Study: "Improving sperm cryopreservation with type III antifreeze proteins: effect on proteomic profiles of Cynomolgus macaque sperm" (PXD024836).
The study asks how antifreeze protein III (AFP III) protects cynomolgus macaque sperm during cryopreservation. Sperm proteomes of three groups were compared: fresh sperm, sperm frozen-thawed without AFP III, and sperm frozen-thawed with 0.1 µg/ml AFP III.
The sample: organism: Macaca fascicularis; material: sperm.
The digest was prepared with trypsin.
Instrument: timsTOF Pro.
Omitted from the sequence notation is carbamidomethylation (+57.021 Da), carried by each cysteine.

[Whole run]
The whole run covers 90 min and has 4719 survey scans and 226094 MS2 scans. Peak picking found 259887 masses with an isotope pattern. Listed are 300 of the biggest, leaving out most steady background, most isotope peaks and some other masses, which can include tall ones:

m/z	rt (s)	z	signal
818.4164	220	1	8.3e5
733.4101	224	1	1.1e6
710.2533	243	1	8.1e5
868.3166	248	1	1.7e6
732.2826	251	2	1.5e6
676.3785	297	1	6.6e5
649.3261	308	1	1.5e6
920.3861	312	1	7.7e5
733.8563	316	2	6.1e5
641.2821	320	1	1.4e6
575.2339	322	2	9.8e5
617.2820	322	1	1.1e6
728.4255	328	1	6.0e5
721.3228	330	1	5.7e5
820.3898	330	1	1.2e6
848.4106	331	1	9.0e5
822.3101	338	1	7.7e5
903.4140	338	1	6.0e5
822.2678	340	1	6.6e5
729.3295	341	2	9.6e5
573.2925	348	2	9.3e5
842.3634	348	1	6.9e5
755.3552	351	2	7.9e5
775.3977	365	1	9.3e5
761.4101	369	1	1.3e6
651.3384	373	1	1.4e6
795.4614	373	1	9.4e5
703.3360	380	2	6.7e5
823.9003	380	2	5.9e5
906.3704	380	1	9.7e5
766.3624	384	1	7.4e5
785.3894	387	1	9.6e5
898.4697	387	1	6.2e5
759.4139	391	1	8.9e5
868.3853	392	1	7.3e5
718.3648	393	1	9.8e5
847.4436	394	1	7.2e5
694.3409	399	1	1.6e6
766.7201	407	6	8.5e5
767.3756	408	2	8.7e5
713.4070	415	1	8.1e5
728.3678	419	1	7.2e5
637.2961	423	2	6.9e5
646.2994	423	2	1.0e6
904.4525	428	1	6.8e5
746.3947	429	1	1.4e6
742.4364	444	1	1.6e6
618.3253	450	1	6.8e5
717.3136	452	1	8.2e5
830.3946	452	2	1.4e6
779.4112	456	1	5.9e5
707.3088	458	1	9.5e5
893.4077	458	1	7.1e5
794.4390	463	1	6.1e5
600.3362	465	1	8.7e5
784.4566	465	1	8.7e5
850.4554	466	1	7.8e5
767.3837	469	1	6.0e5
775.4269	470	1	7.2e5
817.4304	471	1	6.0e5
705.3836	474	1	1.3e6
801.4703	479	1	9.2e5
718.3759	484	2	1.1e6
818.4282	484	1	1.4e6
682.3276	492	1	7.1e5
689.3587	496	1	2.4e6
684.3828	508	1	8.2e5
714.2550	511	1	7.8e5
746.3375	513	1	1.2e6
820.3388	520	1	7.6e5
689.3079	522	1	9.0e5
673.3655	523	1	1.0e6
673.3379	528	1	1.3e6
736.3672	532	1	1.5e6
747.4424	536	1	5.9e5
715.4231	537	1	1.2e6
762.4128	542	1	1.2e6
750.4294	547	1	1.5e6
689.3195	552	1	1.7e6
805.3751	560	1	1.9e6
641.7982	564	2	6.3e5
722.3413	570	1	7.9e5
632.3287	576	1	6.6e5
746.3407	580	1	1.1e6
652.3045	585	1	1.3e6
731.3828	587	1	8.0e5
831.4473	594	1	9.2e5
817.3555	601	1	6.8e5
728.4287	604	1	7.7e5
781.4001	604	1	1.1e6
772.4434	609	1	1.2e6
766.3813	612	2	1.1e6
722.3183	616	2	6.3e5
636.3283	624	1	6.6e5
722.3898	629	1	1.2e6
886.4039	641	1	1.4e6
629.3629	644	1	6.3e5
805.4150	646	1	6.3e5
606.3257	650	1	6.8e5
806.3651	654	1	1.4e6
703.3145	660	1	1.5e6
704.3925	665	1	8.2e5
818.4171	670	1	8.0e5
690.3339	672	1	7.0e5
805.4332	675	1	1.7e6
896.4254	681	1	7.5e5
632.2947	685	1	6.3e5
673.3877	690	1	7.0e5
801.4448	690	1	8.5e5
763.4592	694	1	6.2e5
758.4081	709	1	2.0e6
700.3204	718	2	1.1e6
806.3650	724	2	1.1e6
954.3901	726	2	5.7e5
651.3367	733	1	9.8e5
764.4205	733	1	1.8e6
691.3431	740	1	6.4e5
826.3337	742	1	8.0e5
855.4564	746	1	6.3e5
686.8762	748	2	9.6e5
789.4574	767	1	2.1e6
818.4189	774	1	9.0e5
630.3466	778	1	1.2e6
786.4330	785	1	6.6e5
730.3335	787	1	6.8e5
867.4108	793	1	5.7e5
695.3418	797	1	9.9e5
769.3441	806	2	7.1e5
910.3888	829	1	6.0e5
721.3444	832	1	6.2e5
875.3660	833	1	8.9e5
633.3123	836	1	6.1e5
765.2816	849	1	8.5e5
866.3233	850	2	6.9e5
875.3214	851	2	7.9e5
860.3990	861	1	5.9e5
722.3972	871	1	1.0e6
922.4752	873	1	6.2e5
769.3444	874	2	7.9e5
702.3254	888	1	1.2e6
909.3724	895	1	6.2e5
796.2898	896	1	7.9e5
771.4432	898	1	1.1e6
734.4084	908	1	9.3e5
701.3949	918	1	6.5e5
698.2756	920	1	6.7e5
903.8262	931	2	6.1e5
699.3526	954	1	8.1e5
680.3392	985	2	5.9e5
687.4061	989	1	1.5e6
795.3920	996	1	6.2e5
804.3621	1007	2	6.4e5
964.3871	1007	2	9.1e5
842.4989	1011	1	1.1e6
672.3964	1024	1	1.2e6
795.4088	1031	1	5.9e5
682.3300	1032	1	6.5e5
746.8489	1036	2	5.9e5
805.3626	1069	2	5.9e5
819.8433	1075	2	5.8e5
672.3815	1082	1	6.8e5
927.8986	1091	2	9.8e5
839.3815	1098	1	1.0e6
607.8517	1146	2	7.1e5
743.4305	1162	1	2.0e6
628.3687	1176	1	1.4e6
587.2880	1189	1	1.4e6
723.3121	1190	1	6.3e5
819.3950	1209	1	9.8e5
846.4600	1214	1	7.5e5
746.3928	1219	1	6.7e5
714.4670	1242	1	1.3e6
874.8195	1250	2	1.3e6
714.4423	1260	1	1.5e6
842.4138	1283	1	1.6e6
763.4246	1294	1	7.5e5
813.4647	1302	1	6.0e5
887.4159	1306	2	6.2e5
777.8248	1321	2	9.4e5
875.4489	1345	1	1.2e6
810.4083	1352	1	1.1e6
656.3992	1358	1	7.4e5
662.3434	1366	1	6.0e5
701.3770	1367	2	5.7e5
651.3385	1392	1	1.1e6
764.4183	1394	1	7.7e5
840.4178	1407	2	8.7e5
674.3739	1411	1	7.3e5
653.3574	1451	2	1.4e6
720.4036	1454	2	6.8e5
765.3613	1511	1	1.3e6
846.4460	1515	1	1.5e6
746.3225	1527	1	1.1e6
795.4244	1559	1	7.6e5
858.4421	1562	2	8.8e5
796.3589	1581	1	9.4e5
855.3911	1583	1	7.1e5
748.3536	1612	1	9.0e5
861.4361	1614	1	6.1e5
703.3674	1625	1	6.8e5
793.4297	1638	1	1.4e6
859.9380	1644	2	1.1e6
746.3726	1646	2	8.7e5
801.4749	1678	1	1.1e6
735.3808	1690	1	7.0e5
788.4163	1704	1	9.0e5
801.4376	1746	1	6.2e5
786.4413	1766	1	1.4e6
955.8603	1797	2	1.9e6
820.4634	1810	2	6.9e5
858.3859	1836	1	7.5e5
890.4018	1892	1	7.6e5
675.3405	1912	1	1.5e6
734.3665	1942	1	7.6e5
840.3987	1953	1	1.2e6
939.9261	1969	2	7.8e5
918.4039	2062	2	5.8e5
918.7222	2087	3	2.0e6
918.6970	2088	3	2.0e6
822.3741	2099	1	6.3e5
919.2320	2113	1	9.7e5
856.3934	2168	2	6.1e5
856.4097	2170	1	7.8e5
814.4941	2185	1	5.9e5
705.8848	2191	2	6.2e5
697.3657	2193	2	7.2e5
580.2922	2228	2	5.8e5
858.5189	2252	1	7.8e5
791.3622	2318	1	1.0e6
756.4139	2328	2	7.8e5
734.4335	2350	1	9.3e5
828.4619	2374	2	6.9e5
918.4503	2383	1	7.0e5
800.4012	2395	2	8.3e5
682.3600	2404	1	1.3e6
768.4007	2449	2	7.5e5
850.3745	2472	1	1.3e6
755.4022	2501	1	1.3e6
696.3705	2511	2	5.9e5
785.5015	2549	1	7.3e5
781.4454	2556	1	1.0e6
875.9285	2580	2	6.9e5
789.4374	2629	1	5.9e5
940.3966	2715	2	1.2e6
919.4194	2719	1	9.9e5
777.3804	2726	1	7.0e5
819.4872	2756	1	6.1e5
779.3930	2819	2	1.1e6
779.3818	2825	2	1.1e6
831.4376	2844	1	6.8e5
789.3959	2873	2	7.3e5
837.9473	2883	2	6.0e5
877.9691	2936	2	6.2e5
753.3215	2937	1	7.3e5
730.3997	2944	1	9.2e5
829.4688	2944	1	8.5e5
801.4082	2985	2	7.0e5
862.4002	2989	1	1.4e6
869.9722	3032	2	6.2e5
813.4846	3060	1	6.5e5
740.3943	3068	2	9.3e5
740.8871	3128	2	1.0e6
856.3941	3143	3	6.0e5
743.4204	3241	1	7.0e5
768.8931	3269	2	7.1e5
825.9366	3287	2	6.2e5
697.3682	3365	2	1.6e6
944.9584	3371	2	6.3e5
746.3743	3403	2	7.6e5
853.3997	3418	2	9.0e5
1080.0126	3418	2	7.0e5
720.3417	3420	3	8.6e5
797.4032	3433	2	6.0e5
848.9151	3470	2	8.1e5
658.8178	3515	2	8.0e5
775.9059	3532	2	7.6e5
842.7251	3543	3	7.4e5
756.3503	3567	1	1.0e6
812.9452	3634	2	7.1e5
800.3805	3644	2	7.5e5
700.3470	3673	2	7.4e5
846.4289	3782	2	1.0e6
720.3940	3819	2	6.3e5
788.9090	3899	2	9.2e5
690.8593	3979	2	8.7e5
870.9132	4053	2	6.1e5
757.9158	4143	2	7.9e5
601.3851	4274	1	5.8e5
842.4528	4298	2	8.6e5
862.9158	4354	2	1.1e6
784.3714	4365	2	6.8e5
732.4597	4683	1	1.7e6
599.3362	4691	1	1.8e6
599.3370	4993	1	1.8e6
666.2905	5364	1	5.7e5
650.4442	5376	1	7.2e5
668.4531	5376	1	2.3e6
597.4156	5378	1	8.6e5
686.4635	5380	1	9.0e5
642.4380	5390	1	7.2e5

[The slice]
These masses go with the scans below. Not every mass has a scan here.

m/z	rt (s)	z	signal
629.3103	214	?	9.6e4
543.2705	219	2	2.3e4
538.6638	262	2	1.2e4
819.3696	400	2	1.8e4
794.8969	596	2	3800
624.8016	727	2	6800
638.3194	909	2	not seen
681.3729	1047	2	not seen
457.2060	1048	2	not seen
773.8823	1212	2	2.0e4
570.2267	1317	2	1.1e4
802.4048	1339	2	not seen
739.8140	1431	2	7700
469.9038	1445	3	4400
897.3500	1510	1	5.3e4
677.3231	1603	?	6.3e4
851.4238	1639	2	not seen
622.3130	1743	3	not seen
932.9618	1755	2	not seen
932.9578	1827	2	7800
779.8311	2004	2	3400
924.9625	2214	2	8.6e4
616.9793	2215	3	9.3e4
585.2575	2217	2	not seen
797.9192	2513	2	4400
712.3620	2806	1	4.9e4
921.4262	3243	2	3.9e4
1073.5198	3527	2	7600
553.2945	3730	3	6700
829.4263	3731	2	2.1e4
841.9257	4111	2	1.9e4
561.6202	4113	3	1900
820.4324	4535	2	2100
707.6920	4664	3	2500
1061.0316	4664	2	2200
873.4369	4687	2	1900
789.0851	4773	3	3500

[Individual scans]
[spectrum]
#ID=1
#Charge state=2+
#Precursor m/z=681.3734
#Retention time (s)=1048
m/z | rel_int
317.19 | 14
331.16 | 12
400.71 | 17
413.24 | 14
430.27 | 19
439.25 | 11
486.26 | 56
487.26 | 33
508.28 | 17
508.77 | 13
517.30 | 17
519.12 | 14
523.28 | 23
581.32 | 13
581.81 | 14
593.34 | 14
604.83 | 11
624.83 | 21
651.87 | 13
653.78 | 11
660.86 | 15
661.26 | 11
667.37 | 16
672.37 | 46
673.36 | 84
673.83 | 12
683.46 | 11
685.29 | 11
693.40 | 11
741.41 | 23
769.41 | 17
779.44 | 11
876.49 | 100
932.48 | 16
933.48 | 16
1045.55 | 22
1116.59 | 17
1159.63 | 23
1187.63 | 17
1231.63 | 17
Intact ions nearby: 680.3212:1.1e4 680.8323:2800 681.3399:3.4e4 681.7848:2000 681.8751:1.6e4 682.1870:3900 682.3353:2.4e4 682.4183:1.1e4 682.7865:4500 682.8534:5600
Peak assignments:
mz,ion
317.19,y3
430.27,y4
593.34,y5
779.44,y7
876.49,y8
581.32,y10++
624.83,y11++
486.26,b4
769.41,b7
932.48,b8
1045.55,b9
523.28,b9++
1116.59,b10
1187.63,b11
413.24,y4-NH3
508.28,y9-NH3++
1231.63,y11-NH3
741.41,a7
1159.63,a11
672.37,p-H2O++
933.48,b8 13C
Peptide call: ISERPSVYLAAR
Confidence in the match: 99%

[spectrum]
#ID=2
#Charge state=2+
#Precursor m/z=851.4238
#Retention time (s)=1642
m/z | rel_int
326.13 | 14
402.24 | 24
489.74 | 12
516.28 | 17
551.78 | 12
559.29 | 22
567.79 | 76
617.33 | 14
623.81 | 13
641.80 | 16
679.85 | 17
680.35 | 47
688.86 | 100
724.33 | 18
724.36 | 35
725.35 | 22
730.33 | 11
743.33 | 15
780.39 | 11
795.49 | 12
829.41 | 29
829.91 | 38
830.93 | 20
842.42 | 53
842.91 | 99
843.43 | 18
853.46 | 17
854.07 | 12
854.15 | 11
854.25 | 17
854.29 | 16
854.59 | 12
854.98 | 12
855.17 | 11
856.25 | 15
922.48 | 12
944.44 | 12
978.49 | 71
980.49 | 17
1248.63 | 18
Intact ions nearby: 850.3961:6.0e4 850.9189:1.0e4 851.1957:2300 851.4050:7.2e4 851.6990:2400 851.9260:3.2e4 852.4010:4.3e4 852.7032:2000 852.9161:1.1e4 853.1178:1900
Peak assignments:
mz,ion
402.24,y3
516.28,y4
617.33,y5
780.39,y6
978.49,y8
489.74,y8++
567.79,y9++
688.86,y11++
326.13,b3
724.36,b6
922.48,b8
559.29,y9-NH3++
623.81,y10-NH3++
679.85,y11-H2O++
680.35,y11-NH3++
641.80,b11-H2O++
842.42,p-H2O++
842.91,p-NH3++
Peptide call: N(-17.03)LDIERPTYTNLNR
Confidence in the match: 70%

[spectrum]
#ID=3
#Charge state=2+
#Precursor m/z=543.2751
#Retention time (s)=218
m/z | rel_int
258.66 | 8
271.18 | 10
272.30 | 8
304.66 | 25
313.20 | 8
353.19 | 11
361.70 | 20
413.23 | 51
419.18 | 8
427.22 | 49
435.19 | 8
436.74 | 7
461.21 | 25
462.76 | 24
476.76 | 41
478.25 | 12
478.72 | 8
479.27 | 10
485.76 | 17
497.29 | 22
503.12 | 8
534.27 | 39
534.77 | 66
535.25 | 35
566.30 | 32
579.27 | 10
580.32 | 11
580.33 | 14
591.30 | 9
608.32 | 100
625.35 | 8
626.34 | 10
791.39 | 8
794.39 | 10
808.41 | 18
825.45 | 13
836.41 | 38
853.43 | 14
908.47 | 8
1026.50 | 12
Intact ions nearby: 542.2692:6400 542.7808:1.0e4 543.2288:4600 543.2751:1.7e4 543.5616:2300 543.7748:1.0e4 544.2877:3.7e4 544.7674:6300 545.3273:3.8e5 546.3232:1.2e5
Peak assignments:
mz,ion
461.21,y4
313.20,b2
497.29,b4
625.35,b5
361.70,b6++
853.43,b7
427.22,b7++
476.76,b8++
608.32,b5-NH3
304.66,b5-NH3++
353.19,b6-NH3++
836.41,b7-NH3
825.45,a7
534.27,p-H2O++
534.77,p-NH3++
Peptide call: RRPSQPMVD
Confidence in the match: 99%

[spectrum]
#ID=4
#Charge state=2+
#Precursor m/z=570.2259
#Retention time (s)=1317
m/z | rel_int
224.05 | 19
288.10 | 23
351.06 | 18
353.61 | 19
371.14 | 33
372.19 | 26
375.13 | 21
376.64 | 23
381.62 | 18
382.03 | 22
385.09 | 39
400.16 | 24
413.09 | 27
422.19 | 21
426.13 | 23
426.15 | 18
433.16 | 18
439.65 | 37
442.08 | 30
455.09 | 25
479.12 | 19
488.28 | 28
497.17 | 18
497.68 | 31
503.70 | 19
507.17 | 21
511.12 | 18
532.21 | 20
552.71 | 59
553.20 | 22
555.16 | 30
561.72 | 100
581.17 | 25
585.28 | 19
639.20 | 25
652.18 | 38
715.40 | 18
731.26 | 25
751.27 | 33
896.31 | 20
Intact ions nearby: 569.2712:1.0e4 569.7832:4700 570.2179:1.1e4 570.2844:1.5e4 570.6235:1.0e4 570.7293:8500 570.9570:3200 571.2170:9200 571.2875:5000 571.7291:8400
Peak assignments: none made
Peptide call: not identified

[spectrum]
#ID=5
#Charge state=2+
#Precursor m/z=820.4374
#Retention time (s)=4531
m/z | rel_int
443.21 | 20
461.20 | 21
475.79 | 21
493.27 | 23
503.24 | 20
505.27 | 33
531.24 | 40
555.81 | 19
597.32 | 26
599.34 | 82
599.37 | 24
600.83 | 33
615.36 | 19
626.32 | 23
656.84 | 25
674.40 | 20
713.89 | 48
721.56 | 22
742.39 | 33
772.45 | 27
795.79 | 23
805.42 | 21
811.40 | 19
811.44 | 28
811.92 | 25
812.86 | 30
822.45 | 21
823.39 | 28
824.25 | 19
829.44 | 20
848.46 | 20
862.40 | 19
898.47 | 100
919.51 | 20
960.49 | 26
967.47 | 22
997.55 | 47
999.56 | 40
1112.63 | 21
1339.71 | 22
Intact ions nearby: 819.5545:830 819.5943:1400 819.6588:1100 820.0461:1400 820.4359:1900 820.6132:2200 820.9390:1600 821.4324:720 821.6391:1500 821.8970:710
Peak assignments:
mz,ion
674.40,y5
811.44,y6
898.47,y7
997.55,y8
555.81,y9++
599.34,y10++
656.84,y11++
443.21,b4
742.39,b7
811.40,b8-H2O
811.92,p-NH3++
Peptide call: DVIDSLVSHSLWLR
Confidence in the match: 99%

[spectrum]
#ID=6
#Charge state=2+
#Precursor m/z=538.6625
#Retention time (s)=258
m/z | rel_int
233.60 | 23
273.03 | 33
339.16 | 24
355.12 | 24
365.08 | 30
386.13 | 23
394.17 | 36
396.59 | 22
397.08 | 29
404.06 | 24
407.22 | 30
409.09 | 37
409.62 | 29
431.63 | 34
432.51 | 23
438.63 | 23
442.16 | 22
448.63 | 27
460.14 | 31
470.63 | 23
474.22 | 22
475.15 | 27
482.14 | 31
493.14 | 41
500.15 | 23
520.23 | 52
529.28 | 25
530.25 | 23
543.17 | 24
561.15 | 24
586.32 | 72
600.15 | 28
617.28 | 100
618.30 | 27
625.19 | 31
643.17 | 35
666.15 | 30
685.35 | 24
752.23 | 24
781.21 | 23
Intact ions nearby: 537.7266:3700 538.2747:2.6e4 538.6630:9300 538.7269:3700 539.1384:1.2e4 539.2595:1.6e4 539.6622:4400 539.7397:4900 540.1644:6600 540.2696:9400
Peak assignments: none made
Peptide call: no reliable match

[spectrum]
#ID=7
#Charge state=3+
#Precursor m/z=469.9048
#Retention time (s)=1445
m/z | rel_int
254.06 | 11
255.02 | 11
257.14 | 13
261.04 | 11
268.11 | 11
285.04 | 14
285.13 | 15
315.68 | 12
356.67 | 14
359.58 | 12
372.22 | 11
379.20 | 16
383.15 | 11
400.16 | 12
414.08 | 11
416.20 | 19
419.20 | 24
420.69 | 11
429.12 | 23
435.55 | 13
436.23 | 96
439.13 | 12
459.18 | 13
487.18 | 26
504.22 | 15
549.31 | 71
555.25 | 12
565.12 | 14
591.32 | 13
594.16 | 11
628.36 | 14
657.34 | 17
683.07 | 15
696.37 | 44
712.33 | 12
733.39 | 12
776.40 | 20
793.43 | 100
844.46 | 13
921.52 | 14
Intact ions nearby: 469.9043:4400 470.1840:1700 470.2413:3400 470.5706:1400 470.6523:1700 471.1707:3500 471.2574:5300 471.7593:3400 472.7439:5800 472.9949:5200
Peak assignments:
mz,ion
379.20,y3
436.23,y4
549.31,y5
696.37,y6
793.43,y7
921.52,y8
487.18,b4
712.33,b6
356.67,b6++
419.20,y4-NH3
776.40,y7-NH3
257.14,internal FH-CO
285.13,internal FH
Peptide call: SDFHKPFLGGFR
Confidence in the match: 99%

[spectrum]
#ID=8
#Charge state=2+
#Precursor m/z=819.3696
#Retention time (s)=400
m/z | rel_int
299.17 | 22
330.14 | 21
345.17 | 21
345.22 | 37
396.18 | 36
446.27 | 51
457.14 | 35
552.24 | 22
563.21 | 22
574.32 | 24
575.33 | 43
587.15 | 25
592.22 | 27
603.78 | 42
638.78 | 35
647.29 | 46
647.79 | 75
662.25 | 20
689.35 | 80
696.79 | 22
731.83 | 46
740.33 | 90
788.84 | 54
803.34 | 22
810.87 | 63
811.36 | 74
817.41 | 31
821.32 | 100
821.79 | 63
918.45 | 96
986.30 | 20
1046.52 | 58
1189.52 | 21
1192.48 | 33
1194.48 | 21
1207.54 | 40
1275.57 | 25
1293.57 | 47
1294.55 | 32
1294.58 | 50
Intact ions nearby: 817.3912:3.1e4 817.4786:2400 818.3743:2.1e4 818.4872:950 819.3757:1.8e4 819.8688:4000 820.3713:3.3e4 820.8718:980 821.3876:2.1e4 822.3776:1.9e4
Peak assignments:
mz,ion
345.22,y3
446.27,y4
574.32,y5
689.35,y6
817.41,y7
918.45,y8
1046.52,y9
603.78,y10++
1293.57,y11
647.29,y11++
740.33,y13++
345.17,b4
592.22,b6
821.32,b8
1192.48,b11
1189.52,y10-NH3
1275.57,y11-H2O
638.78,y11-NH3++
731.83,y13-NH3++
803.34,b8-H2O
810.87,p-NH3++
811.36,p-NH3++ 13C
1294.58,y11 13C
Peptide call: SASVSCQTQDQTAVR
Confidence in the match: 99%

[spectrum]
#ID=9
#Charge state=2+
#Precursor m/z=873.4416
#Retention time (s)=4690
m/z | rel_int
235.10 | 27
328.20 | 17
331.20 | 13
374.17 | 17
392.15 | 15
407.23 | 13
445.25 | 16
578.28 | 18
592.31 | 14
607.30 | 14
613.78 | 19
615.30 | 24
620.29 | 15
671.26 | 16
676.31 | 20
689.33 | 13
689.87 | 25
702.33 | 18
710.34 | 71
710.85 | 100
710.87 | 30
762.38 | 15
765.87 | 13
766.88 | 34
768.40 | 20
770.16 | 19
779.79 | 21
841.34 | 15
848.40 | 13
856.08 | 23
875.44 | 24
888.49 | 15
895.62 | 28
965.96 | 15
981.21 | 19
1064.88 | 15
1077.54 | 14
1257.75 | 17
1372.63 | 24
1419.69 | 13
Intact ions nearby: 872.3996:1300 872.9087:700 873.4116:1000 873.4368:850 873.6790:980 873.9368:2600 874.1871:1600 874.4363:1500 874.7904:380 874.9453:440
Peak assignments:
mz,ion
331.20,y3
762.38,y7
1419.69,y13
710.34,y13++
766.88,y14++
407.23,b4-NH3
710.85,y13++ 13C
Peptide call: VNLPADLFNSVMNVGR
Confidence in the match: 65%

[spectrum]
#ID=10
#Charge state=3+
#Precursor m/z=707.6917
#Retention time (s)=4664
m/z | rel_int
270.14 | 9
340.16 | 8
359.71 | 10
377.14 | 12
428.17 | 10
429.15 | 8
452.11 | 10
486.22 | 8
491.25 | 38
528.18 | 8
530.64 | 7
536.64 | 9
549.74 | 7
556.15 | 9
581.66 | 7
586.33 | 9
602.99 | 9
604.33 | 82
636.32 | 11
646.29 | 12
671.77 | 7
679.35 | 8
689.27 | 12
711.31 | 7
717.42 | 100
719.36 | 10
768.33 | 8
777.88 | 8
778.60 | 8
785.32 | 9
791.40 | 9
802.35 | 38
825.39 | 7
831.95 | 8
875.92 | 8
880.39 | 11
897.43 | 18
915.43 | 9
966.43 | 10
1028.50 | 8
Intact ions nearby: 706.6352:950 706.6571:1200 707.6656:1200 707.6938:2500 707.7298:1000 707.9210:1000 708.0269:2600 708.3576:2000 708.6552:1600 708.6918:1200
Peak assignments:
mz,ion
491.25,y4
604.33,y5
717.42,y6
689.27,b6
802.35,b7
915.43,b8
586.33,y5-H2O
785.32,b7-NH3
897.43,b8-H2O
377.14,internal FDN
Peptide call: DQSETQLLFDNILLTQSR
Confidence in the match: 90%

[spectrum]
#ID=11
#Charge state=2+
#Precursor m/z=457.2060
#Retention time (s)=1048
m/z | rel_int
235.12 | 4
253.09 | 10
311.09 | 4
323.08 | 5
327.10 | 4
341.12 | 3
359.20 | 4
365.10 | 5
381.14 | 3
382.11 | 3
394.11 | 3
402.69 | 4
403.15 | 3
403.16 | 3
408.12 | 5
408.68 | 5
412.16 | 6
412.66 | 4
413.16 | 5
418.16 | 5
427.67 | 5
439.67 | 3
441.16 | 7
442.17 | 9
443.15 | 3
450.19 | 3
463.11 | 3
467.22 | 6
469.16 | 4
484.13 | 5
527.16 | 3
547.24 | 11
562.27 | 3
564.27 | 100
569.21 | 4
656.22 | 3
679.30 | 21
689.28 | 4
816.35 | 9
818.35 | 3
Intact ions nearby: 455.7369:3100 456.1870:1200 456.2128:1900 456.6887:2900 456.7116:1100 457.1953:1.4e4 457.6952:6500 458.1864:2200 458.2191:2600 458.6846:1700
Peak assignments:
mz,ion
467.22,y3
564.27,y4
679.30,y5
816.35,y6
408.68,y6++
235.12,b2
450.19,y3-NH3
547.24,y4-NH3
253.09,internal HD
Peptide call: PHDPYER
Confidence in the match: 95%

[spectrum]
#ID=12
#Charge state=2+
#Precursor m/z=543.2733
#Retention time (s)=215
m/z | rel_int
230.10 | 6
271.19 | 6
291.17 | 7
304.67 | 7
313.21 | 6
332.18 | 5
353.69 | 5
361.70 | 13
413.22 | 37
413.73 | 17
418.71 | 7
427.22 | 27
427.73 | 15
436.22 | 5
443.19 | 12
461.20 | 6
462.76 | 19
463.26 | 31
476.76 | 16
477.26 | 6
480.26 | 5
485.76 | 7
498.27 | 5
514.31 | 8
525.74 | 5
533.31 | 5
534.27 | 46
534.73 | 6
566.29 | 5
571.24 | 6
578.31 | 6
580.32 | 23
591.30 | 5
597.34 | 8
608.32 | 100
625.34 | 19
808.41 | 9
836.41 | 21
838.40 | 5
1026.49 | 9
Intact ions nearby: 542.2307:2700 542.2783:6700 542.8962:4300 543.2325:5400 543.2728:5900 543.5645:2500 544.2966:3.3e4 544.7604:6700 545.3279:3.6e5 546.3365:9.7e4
Same precursor as scan 3 and at about the same time. Shared peaks include scan 3's b2, b5, b6++, b7++, b8++ and y4.
Peak assignments:
mz,ion
461.20,y4
313.21,b2
625.34,b5
361.70,b6++
427.22,b7++
476.76,b8++
443.19,y4-H2O
571.24,y5-H2O
480.26,b4-NH3
608.32,b5-NH3
304.67,b5-NH3++
836.41,b7-NH3
418.71,b7-NH3++
534.27,p-H2O++
Peptide call: RRPSQPMVD
Confidence in the match: 99%

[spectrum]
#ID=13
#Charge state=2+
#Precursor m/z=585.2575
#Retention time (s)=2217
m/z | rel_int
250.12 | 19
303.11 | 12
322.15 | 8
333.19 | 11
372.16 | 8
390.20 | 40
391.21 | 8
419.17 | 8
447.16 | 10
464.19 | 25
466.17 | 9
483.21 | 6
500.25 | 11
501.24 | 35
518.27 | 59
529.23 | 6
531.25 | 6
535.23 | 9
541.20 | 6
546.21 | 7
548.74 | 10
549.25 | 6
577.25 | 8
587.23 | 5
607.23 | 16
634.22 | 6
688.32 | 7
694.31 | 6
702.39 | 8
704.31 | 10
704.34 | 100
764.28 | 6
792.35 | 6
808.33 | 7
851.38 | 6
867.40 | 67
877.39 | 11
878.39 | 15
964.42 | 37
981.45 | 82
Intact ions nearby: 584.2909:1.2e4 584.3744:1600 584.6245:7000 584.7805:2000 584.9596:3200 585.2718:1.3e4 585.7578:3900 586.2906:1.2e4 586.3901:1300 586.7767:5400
Peak assignments:
mz,ion
333.19,y2
390.20,y3
518.27,y4
704.34,y5
867.40,y6
981.45,y7
303.11,b3
466.17,b4
500.25,y4-H2O
501.24,y4-NH3
964.42,y7-NH3
372.16,internal WQG
464.19,internal NYW
535.23,internal YWQG
Peptide call: GMNYWQGWK
Confidence in the match: 99%

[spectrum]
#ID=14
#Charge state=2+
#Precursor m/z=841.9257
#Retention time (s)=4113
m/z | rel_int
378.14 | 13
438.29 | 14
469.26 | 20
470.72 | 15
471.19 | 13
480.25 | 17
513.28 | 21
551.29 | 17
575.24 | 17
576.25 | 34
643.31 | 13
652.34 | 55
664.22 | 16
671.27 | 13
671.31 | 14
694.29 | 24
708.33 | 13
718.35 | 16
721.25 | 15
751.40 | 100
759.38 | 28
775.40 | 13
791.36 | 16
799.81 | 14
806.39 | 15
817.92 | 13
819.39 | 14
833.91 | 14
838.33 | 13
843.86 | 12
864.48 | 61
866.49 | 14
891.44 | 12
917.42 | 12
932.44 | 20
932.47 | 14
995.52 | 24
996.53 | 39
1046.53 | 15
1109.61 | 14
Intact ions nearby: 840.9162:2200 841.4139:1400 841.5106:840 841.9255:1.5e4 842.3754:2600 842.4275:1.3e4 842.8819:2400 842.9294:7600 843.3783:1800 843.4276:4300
Peak assignments:
mz,ion
480.25,y4
551.29,y5
652.34,y6
751.40,y7
864.48,y8
995.52,y9
575.24,b5
932.47,b8
471.19,b4-NH3
671.31,b6-NH3
Peptide call: LMNESLMLVTALNPH
Confidence in the match: 90%

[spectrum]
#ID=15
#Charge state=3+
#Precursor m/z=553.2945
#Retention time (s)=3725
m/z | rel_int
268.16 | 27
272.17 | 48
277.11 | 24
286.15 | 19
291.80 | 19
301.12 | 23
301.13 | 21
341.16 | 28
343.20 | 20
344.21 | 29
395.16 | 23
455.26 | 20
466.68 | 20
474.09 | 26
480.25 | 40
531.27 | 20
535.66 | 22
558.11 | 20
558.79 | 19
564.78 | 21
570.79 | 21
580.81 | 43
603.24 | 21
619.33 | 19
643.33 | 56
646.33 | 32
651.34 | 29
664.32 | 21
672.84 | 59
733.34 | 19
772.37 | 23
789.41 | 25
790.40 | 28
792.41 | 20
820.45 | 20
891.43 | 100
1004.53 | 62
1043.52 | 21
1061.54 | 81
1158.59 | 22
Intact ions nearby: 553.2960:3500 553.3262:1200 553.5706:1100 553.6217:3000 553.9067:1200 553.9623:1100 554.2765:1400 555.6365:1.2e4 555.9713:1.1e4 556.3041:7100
Peak assignments:
mz,ion
272.17,y2
343.20,y3
480.25,y4
643.33,y5
790.40,y6
891.43,y7
1004.53,y8
1061.54,y9
531.27,y9++
1158.59,y10
672.84,y11++
1043.52,y9-H2O
570.79,y10-H2O++
664.32,y11-NH3++
268.16,internal PGL
301.12,internal YH
341.16,internal WPG
Peptide call: SLLWPGLTFYHAPR
Confidence in the match: 99%

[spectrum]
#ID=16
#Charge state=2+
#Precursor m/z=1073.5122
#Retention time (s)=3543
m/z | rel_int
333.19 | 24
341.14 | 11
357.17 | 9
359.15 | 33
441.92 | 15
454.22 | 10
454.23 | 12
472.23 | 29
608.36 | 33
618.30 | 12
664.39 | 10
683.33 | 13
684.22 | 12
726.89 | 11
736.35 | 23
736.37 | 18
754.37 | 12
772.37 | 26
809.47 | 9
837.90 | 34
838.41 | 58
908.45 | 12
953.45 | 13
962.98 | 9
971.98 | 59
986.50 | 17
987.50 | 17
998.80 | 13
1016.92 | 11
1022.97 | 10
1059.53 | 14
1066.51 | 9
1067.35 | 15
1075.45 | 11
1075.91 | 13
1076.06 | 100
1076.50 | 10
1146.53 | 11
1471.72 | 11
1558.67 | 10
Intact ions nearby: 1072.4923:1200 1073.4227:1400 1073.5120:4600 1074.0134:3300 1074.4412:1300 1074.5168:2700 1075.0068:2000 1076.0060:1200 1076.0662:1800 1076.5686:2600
Peak assignments: none made
Peptide call: none found

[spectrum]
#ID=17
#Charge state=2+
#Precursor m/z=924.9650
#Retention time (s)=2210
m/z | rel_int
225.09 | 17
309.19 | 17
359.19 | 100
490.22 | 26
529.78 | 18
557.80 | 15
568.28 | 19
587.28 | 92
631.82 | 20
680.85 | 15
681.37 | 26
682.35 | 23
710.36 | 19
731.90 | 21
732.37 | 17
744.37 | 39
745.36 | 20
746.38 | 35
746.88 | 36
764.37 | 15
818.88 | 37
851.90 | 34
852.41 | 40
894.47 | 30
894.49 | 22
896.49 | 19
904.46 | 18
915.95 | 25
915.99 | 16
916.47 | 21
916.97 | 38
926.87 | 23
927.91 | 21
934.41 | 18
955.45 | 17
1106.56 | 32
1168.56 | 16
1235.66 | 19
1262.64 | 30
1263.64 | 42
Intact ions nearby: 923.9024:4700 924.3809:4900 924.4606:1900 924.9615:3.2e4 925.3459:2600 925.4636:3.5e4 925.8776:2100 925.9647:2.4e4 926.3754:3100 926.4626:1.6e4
Peak assignments:
mz,ion
359.19,y3
490.22,y4
587.28,y5
955.45,y9
1168.56,y11
818.88,y15++
568.28,b5
681.37,b6
894.49,b8
1106.56,b10
1262.64,b12
631.82,b12++
851.90,b16++
1263.64,y12-H2O
744.37,y14-H2O++
915.95,p-H2O++
916.47,p-NH3++
916.97,p-NH3++ 13C
Peptide call: VLMSHLGRPDGVPMPDK
Confidence in the match: 85%

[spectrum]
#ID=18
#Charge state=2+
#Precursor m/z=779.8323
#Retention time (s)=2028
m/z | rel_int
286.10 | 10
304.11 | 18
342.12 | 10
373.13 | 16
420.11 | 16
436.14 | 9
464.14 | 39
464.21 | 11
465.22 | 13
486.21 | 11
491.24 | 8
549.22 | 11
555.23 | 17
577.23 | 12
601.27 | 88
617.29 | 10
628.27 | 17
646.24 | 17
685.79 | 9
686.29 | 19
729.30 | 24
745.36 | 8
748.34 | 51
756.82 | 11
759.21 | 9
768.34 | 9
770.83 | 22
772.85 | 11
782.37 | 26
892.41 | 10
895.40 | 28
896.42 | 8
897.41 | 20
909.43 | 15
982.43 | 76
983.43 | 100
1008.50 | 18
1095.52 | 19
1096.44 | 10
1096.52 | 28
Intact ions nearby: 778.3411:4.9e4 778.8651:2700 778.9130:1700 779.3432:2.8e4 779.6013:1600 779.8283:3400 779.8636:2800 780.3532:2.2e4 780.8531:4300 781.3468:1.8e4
Peak assignments:
mz,ion
464.21,y4
601.27,y5
748.34,y6
895.40,y7
982.43,y8
1095.52,y9
628.27,y10++
685.79,y11++
729.30,y12++
304.11,b3
464.14,b4
577.23,b5
286.10,b3-H2O
646.24,b6-H2O
770.83,p-H2O++
Peptide call: TSDCISFFHGMEK
Confidence in the match: 99%

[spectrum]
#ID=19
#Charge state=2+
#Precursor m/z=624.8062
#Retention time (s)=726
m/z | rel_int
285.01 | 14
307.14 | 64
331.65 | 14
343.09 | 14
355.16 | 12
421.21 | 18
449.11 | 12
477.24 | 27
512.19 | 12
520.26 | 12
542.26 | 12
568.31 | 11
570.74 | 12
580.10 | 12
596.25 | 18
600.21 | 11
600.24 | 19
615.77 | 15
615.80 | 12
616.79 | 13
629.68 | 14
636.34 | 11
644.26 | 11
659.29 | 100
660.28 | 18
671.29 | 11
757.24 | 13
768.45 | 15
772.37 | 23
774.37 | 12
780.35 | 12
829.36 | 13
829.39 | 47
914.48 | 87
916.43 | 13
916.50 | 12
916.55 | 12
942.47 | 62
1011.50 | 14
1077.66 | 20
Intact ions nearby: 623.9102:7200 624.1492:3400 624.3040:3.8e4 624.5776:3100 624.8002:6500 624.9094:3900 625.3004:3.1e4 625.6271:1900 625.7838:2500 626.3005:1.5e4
Peak assignments:
mz,ion
307.14,y2
659.29,b5
772.37,b6
829.39,b7
914.48,y8-H2O
615.80,p-H2O++
Peptide call: RCLNDIGICK
Confidence in the match: 90%

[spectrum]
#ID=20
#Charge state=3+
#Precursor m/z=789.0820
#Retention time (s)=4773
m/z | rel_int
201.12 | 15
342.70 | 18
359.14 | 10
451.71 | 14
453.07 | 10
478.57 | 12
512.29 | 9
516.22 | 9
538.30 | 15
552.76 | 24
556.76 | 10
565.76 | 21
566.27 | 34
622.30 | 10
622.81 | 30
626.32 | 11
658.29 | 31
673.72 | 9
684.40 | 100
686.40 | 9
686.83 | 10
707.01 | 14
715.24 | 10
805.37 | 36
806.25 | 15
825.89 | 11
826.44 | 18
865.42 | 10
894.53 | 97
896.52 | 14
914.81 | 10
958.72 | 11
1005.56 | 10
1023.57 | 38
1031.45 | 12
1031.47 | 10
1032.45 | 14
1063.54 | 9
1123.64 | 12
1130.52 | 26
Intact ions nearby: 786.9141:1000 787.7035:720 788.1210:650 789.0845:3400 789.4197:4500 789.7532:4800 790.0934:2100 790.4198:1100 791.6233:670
Peak assignments:
mz,ion
684.40,y7
342.70,y7++
894.53,y9
1023.57,y10
512.29,y10++
658.29,b5
805.37,b6
451.71,b7++
1031.47,b8
516.22,b8++
1130.52,b9
565.76,b9++
622.30,b10++
201.12,y2-NH3
1005.56,y10-H2O
556.76,b9-H2O++
538.30,internal PIGQAA
Peptide call: EIHFMFPEVIVEPIPIGQAAK
Confidence in the match: 90%

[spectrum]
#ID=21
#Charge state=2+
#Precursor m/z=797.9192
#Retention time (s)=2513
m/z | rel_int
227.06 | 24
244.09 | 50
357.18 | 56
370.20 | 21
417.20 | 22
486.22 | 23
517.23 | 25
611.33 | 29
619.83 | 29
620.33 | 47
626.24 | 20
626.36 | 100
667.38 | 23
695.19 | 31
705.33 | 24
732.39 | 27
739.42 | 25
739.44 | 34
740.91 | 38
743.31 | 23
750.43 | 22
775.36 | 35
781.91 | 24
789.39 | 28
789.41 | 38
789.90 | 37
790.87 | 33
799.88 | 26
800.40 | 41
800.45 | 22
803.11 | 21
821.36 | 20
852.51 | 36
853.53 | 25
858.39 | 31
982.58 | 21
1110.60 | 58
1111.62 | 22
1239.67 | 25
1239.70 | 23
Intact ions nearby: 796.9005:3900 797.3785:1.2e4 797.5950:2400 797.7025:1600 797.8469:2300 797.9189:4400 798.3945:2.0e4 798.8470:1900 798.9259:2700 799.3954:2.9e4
Peak assignments:
mz,ion
626.36,y5
739.44,y6
852.51,y7
1110.60,y9
619.83,y10++
244.09,b2
357.18,b3
743.31,b6
611.33,y10-NH3++
667.38,y11-H2O++
227.06,b2-NH3
789.41,p-NH3++
370.20,internal QLQ
Peptide call: DQLQEELLHTQLK
Confidence in the match: 80%

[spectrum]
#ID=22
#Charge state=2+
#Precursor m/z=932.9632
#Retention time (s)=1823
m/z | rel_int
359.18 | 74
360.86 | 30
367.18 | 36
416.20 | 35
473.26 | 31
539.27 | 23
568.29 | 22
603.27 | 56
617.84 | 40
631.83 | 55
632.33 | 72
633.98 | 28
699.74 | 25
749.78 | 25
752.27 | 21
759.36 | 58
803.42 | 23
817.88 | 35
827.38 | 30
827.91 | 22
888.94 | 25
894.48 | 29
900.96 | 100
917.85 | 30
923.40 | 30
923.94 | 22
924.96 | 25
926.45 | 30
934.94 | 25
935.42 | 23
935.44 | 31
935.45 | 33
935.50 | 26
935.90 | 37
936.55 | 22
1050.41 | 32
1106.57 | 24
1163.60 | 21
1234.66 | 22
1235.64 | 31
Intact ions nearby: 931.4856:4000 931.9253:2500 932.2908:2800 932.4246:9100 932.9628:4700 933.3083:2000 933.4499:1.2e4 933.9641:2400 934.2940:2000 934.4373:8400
Compared with scan 17, this peptide measures about 16.00 Da heavier. Recurring here: scan 17's b5, b8, b10, b12++ and y3. Shifted by that mass: scan 17's y5 to 603.27.
Peak assignments:
mz,ion
359.18,y3
603.27,y5
759.36,y7
568.29,b5
894.48,b8
1106.57,b10
1163.60,b11
631.83,b12++
539.27,y5-CH4SO
817.88,y15-H2O++
900.96,p-CH4SO++
632.33,b12++ 13C
Peptide call: VLMSHLGRPDGVPM(+15.99)PDK
Confidence in the match: 55%

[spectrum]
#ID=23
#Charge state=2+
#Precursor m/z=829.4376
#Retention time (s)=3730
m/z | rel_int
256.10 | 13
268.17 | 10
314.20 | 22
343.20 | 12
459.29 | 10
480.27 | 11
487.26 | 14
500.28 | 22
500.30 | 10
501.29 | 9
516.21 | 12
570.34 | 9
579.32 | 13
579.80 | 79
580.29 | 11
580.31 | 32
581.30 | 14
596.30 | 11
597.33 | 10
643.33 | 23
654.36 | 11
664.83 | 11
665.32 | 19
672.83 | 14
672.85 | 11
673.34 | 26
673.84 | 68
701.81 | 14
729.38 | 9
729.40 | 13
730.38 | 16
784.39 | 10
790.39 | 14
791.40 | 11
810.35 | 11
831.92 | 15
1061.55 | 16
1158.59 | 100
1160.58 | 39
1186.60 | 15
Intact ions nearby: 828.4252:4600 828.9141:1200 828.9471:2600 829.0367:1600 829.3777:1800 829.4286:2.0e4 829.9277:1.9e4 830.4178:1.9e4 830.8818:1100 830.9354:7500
Same neutral mass as scan 15, in a different charge state and at about the same time. Shared peaks include scan 15's y3, y5, y6, y9, y10 and y11++.
Peak assignments:
mz,ion
343.20,y3
480.27,y4
643.33,y5
790.39,y6
1061.55,y9
1158.59,y10
579.80,y10++
672.85,y11++
729.38,y12++
314.20,b3
500.28,b4
597.33,b5
654.36,b6
579.32,b5-H2O
1160.58,b10-H2O
Peptide call: SLLWPGLTFYHAPR
Confidence in the match: 99%

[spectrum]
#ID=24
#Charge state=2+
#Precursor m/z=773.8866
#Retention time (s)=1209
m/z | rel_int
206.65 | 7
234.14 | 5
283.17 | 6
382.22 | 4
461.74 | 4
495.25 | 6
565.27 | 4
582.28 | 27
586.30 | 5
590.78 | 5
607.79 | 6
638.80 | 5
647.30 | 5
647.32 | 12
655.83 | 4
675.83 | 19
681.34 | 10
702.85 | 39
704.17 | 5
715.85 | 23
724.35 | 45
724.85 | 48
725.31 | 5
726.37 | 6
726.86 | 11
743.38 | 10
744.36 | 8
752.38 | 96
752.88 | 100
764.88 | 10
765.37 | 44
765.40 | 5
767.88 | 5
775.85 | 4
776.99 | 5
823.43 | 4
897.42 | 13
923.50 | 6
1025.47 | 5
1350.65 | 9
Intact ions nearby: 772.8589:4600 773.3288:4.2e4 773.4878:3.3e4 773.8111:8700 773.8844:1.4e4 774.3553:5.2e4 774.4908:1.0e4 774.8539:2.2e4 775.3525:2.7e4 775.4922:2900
Peak assignments: none made
Peptide call: no reliable match

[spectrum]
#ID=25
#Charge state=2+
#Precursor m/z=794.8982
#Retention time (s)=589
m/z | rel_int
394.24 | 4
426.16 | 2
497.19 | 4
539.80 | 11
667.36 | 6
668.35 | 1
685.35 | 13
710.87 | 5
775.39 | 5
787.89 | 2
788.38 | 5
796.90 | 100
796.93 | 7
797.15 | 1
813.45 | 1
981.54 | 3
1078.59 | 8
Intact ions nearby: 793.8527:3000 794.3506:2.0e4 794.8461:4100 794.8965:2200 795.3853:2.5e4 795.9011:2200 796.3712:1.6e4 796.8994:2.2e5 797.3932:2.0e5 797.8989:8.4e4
Peak assignments:
mz,ion
394.24,y3
685.35,y6
Peptide call: FVPSSLSWYGAYLV
Confidence in the match: 60%

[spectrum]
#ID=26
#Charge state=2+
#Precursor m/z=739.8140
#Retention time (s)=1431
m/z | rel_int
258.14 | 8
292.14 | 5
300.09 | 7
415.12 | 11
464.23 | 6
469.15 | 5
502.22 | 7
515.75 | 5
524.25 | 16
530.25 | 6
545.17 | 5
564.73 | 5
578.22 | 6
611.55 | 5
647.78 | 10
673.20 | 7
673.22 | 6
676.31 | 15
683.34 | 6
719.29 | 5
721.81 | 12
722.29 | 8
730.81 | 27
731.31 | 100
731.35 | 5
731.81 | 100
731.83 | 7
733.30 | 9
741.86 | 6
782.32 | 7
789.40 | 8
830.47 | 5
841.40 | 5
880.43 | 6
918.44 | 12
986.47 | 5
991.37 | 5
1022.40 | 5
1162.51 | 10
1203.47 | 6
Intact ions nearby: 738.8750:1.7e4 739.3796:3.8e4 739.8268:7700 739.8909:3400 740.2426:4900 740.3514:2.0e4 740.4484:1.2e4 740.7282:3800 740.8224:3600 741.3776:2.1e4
Peak assignments:
mz,ion
676.31,y5
789.40,y6
918.44,y7
524.25,y8++
1162.51,y9
1203.47,b10
258.14,y2-H2O
530.25,y4-NH3
415.12,b4-NH3
673.22,b6-NH3
730.81,p-H2O++
731.31,p-NH3++
731.81,p-NH3++ 13C
Peptide call: QGMDEELERDEK
Confidence in the match: 99%

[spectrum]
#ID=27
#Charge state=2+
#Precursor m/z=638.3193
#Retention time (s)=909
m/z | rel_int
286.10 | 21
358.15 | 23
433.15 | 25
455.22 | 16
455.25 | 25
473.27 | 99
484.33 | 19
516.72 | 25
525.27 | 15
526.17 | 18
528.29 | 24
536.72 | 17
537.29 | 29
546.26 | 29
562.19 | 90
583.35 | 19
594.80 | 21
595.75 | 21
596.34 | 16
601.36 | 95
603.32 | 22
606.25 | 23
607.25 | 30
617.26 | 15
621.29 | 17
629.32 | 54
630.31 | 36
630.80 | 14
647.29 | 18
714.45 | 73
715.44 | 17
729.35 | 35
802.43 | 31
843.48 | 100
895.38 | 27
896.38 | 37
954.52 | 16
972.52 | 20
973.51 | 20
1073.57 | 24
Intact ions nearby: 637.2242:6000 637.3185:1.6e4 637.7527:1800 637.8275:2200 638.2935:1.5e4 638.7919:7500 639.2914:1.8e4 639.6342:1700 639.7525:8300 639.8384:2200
Peak assignments:
mz,ion
473.27,y4
601.36,y5
714.45,y6
843.48,y7
972.52,y8
1073.57,y9
537.29,y9++
594.80,y10++
433.15,b4
562.19,b5
455.25,y4-H2O
583.35,y5-H2O
954.52,y8-H2O
528.29,y9-H2O++
286.10,b3-H2O
629.32,p-H2O++
Peptide call: SDTEEIKPQTK
Confidence in the match: 99%

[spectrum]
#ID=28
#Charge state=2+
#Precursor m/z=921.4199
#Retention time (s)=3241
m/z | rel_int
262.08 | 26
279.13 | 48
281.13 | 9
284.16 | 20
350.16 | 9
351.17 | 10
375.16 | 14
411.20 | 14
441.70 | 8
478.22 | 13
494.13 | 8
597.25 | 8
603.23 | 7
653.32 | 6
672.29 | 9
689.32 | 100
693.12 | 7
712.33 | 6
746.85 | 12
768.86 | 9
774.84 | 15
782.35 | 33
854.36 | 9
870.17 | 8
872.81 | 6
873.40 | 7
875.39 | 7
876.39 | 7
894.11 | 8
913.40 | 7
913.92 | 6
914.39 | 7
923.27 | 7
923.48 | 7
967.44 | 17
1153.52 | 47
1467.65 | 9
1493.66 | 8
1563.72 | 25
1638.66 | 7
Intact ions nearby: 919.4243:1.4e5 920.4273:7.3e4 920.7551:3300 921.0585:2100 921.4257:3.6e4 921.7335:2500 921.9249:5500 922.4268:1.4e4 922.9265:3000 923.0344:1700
Peak assignments: none made
Peptide call: none found

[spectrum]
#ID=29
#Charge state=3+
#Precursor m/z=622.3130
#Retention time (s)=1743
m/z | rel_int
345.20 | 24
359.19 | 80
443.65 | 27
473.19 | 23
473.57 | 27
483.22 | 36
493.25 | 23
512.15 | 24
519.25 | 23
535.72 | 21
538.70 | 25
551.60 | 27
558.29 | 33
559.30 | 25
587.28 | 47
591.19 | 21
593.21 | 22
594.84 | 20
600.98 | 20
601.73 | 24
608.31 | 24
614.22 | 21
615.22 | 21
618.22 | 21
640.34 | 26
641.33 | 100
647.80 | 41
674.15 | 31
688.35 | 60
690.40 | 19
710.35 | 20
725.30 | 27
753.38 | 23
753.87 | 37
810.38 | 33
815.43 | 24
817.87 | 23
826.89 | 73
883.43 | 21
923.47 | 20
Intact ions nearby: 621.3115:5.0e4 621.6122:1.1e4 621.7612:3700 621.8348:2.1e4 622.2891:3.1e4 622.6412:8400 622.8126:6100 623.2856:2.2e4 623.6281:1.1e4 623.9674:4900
Against scan 17, this peptide measures about 16.00 Da heavier. The peaks in common include scan 17's y3 and y5. Moved by the same mass, divided by the ion's charge: scan 17's y15++ to 826.89.
Peak assignments:
mz,ion
359.19,y3
587.28,y5
753.38,y14++
826.89,y15++
551.60,y15+++
883.43,y16++
688.35,b13++
753.87,b14++
600.98,p-CH4SO+++
Peptide call: VLM(+15.99)SHLGRPDGVPMPDK
Confidence in the match: 90%

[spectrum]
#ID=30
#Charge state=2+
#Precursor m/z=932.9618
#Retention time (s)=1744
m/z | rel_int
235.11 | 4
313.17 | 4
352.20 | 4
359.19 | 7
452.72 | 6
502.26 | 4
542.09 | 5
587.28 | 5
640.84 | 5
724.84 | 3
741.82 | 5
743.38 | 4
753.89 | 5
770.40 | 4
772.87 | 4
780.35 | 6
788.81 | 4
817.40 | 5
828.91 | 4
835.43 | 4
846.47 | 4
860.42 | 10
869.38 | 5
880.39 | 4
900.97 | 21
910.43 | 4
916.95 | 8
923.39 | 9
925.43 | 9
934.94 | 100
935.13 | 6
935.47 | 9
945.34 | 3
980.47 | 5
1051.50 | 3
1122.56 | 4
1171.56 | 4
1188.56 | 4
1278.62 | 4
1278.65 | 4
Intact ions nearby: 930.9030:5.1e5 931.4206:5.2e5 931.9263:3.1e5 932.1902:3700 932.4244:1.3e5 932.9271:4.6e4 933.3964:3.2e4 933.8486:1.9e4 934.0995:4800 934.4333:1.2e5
Peak assignments: none made
Peptide call: no peptide assigned

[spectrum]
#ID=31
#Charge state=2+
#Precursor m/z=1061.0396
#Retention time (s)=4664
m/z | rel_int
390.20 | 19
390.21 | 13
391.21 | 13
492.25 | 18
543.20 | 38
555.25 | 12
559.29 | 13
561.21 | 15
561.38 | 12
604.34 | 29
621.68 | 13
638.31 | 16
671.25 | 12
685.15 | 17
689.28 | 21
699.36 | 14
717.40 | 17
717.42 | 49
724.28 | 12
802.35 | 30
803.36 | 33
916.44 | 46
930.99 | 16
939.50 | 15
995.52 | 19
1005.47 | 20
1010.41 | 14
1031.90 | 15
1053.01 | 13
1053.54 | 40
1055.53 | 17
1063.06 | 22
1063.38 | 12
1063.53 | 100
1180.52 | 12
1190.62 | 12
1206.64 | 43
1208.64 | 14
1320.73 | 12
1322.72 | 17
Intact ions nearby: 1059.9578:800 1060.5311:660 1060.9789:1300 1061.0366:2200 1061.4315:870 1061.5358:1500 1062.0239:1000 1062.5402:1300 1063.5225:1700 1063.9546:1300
The same neutral mass as scan 10, at another charge and at about the same time. Shared peaks include scan 10's b6, b7, y5 and y6.
Peak assignments:
mz,ion
390.21,y3
604.34,y5
717.42,y6
1206.64,y10
939.50,y16++
561.21,b5
689.28,b6
802.35,b7
930.99,y16-NH3++
543.20,b5-H2O
671.25,b6-H2O
Peptide call: DQSETQLLFDNILLTQSR
Confidence in the match: 90%

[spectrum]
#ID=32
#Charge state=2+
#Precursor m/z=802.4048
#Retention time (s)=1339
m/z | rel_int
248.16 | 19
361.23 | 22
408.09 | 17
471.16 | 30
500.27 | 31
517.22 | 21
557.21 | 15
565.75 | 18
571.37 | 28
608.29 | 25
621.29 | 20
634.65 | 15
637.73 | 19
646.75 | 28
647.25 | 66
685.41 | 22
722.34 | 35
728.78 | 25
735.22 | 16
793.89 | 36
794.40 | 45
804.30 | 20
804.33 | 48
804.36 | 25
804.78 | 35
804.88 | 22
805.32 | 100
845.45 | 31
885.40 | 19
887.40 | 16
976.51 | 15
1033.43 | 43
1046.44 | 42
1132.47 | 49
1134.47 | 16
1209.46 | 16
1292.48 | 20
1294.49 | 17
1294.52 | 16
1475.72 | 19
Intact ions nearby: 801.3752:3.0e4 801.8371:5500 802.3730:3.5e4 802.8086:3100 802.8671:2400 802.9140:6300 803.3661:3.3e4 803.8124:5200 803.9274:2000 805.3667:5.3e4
Peak assignments:
mz,ion
248.16,y2
361.23,y3
571.37,y5
685.41,y6
845.45,y7
976.51,y8
1475.72,y12
500.27,b4
1033.43,b8
517.22,b8++
565.75,b9++
608.29,y10-H2O++
793.89,p-NH3++
Peptide call: KELEQMCNPIITK
Confidence in the match: 99%

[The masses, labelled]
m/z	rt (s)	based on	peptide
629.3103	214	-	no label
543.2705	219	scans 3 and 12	RRPSQPMVD
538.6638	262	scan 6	no label
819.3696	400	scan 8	SASVSCQTQDQTAVR
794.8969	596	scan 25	FVPSSLSWYGAYLV (uncertain)
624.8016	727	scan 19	RCLNDIGICK
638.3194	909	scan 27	SDTEEIKPQTK
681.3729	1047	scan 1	ISERPSVYLAAR
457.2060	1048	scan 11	PHDPYER
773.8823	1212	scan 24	no label
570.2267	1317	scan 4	no label
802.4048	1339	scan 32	KELEQMCNPIITK
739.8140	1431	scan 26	QGMDEELERDEK
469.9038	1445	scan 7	SDFHKPFLGGFR
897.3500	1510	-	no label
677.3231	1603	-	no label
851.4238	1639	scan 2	N(-17.03)LDIERPTYTNLNR (uncertain)
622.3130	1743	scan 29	VLM(+15.99)SHLGRPDGVPMPDK
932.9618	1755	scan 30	no label
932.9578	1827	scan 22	VLMSHLGRPDGVPM(+15.99)PDK (uncertain)
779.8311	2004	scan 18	TSDCISFFHGMEK
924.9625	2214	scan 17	VLMSHLGRPDGVPMPDK
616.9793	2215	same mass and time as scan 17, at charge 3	VLMSHLGRPDGVPMPDK
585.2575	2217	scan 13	GMNYWQGWK
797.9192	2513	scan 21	DQLQEELLHTQLK (uncertain)
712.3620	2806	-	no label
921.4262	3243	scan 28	no label
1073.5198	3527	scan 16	no label
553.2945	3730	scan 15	SLLWPGLTFYHAPR
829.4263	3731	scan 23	SLLWPGLTFYHAPR
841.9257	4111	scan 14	LMNESLMLVTALNPH
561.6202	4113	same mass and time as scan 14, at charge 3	LMNESLMLVTALNPH
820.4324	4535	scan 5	DVIDSLVSHSLWLR
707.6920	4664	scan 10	DQSETQLLFDNILLTQSR
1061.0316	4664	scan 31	DQSETQLLFDNILLTQSR
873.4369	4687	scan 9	VNLPADLFNSVMNVGR (uncertain)
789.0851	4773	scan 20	EIHFMFPEVIVEPIPIGQAAK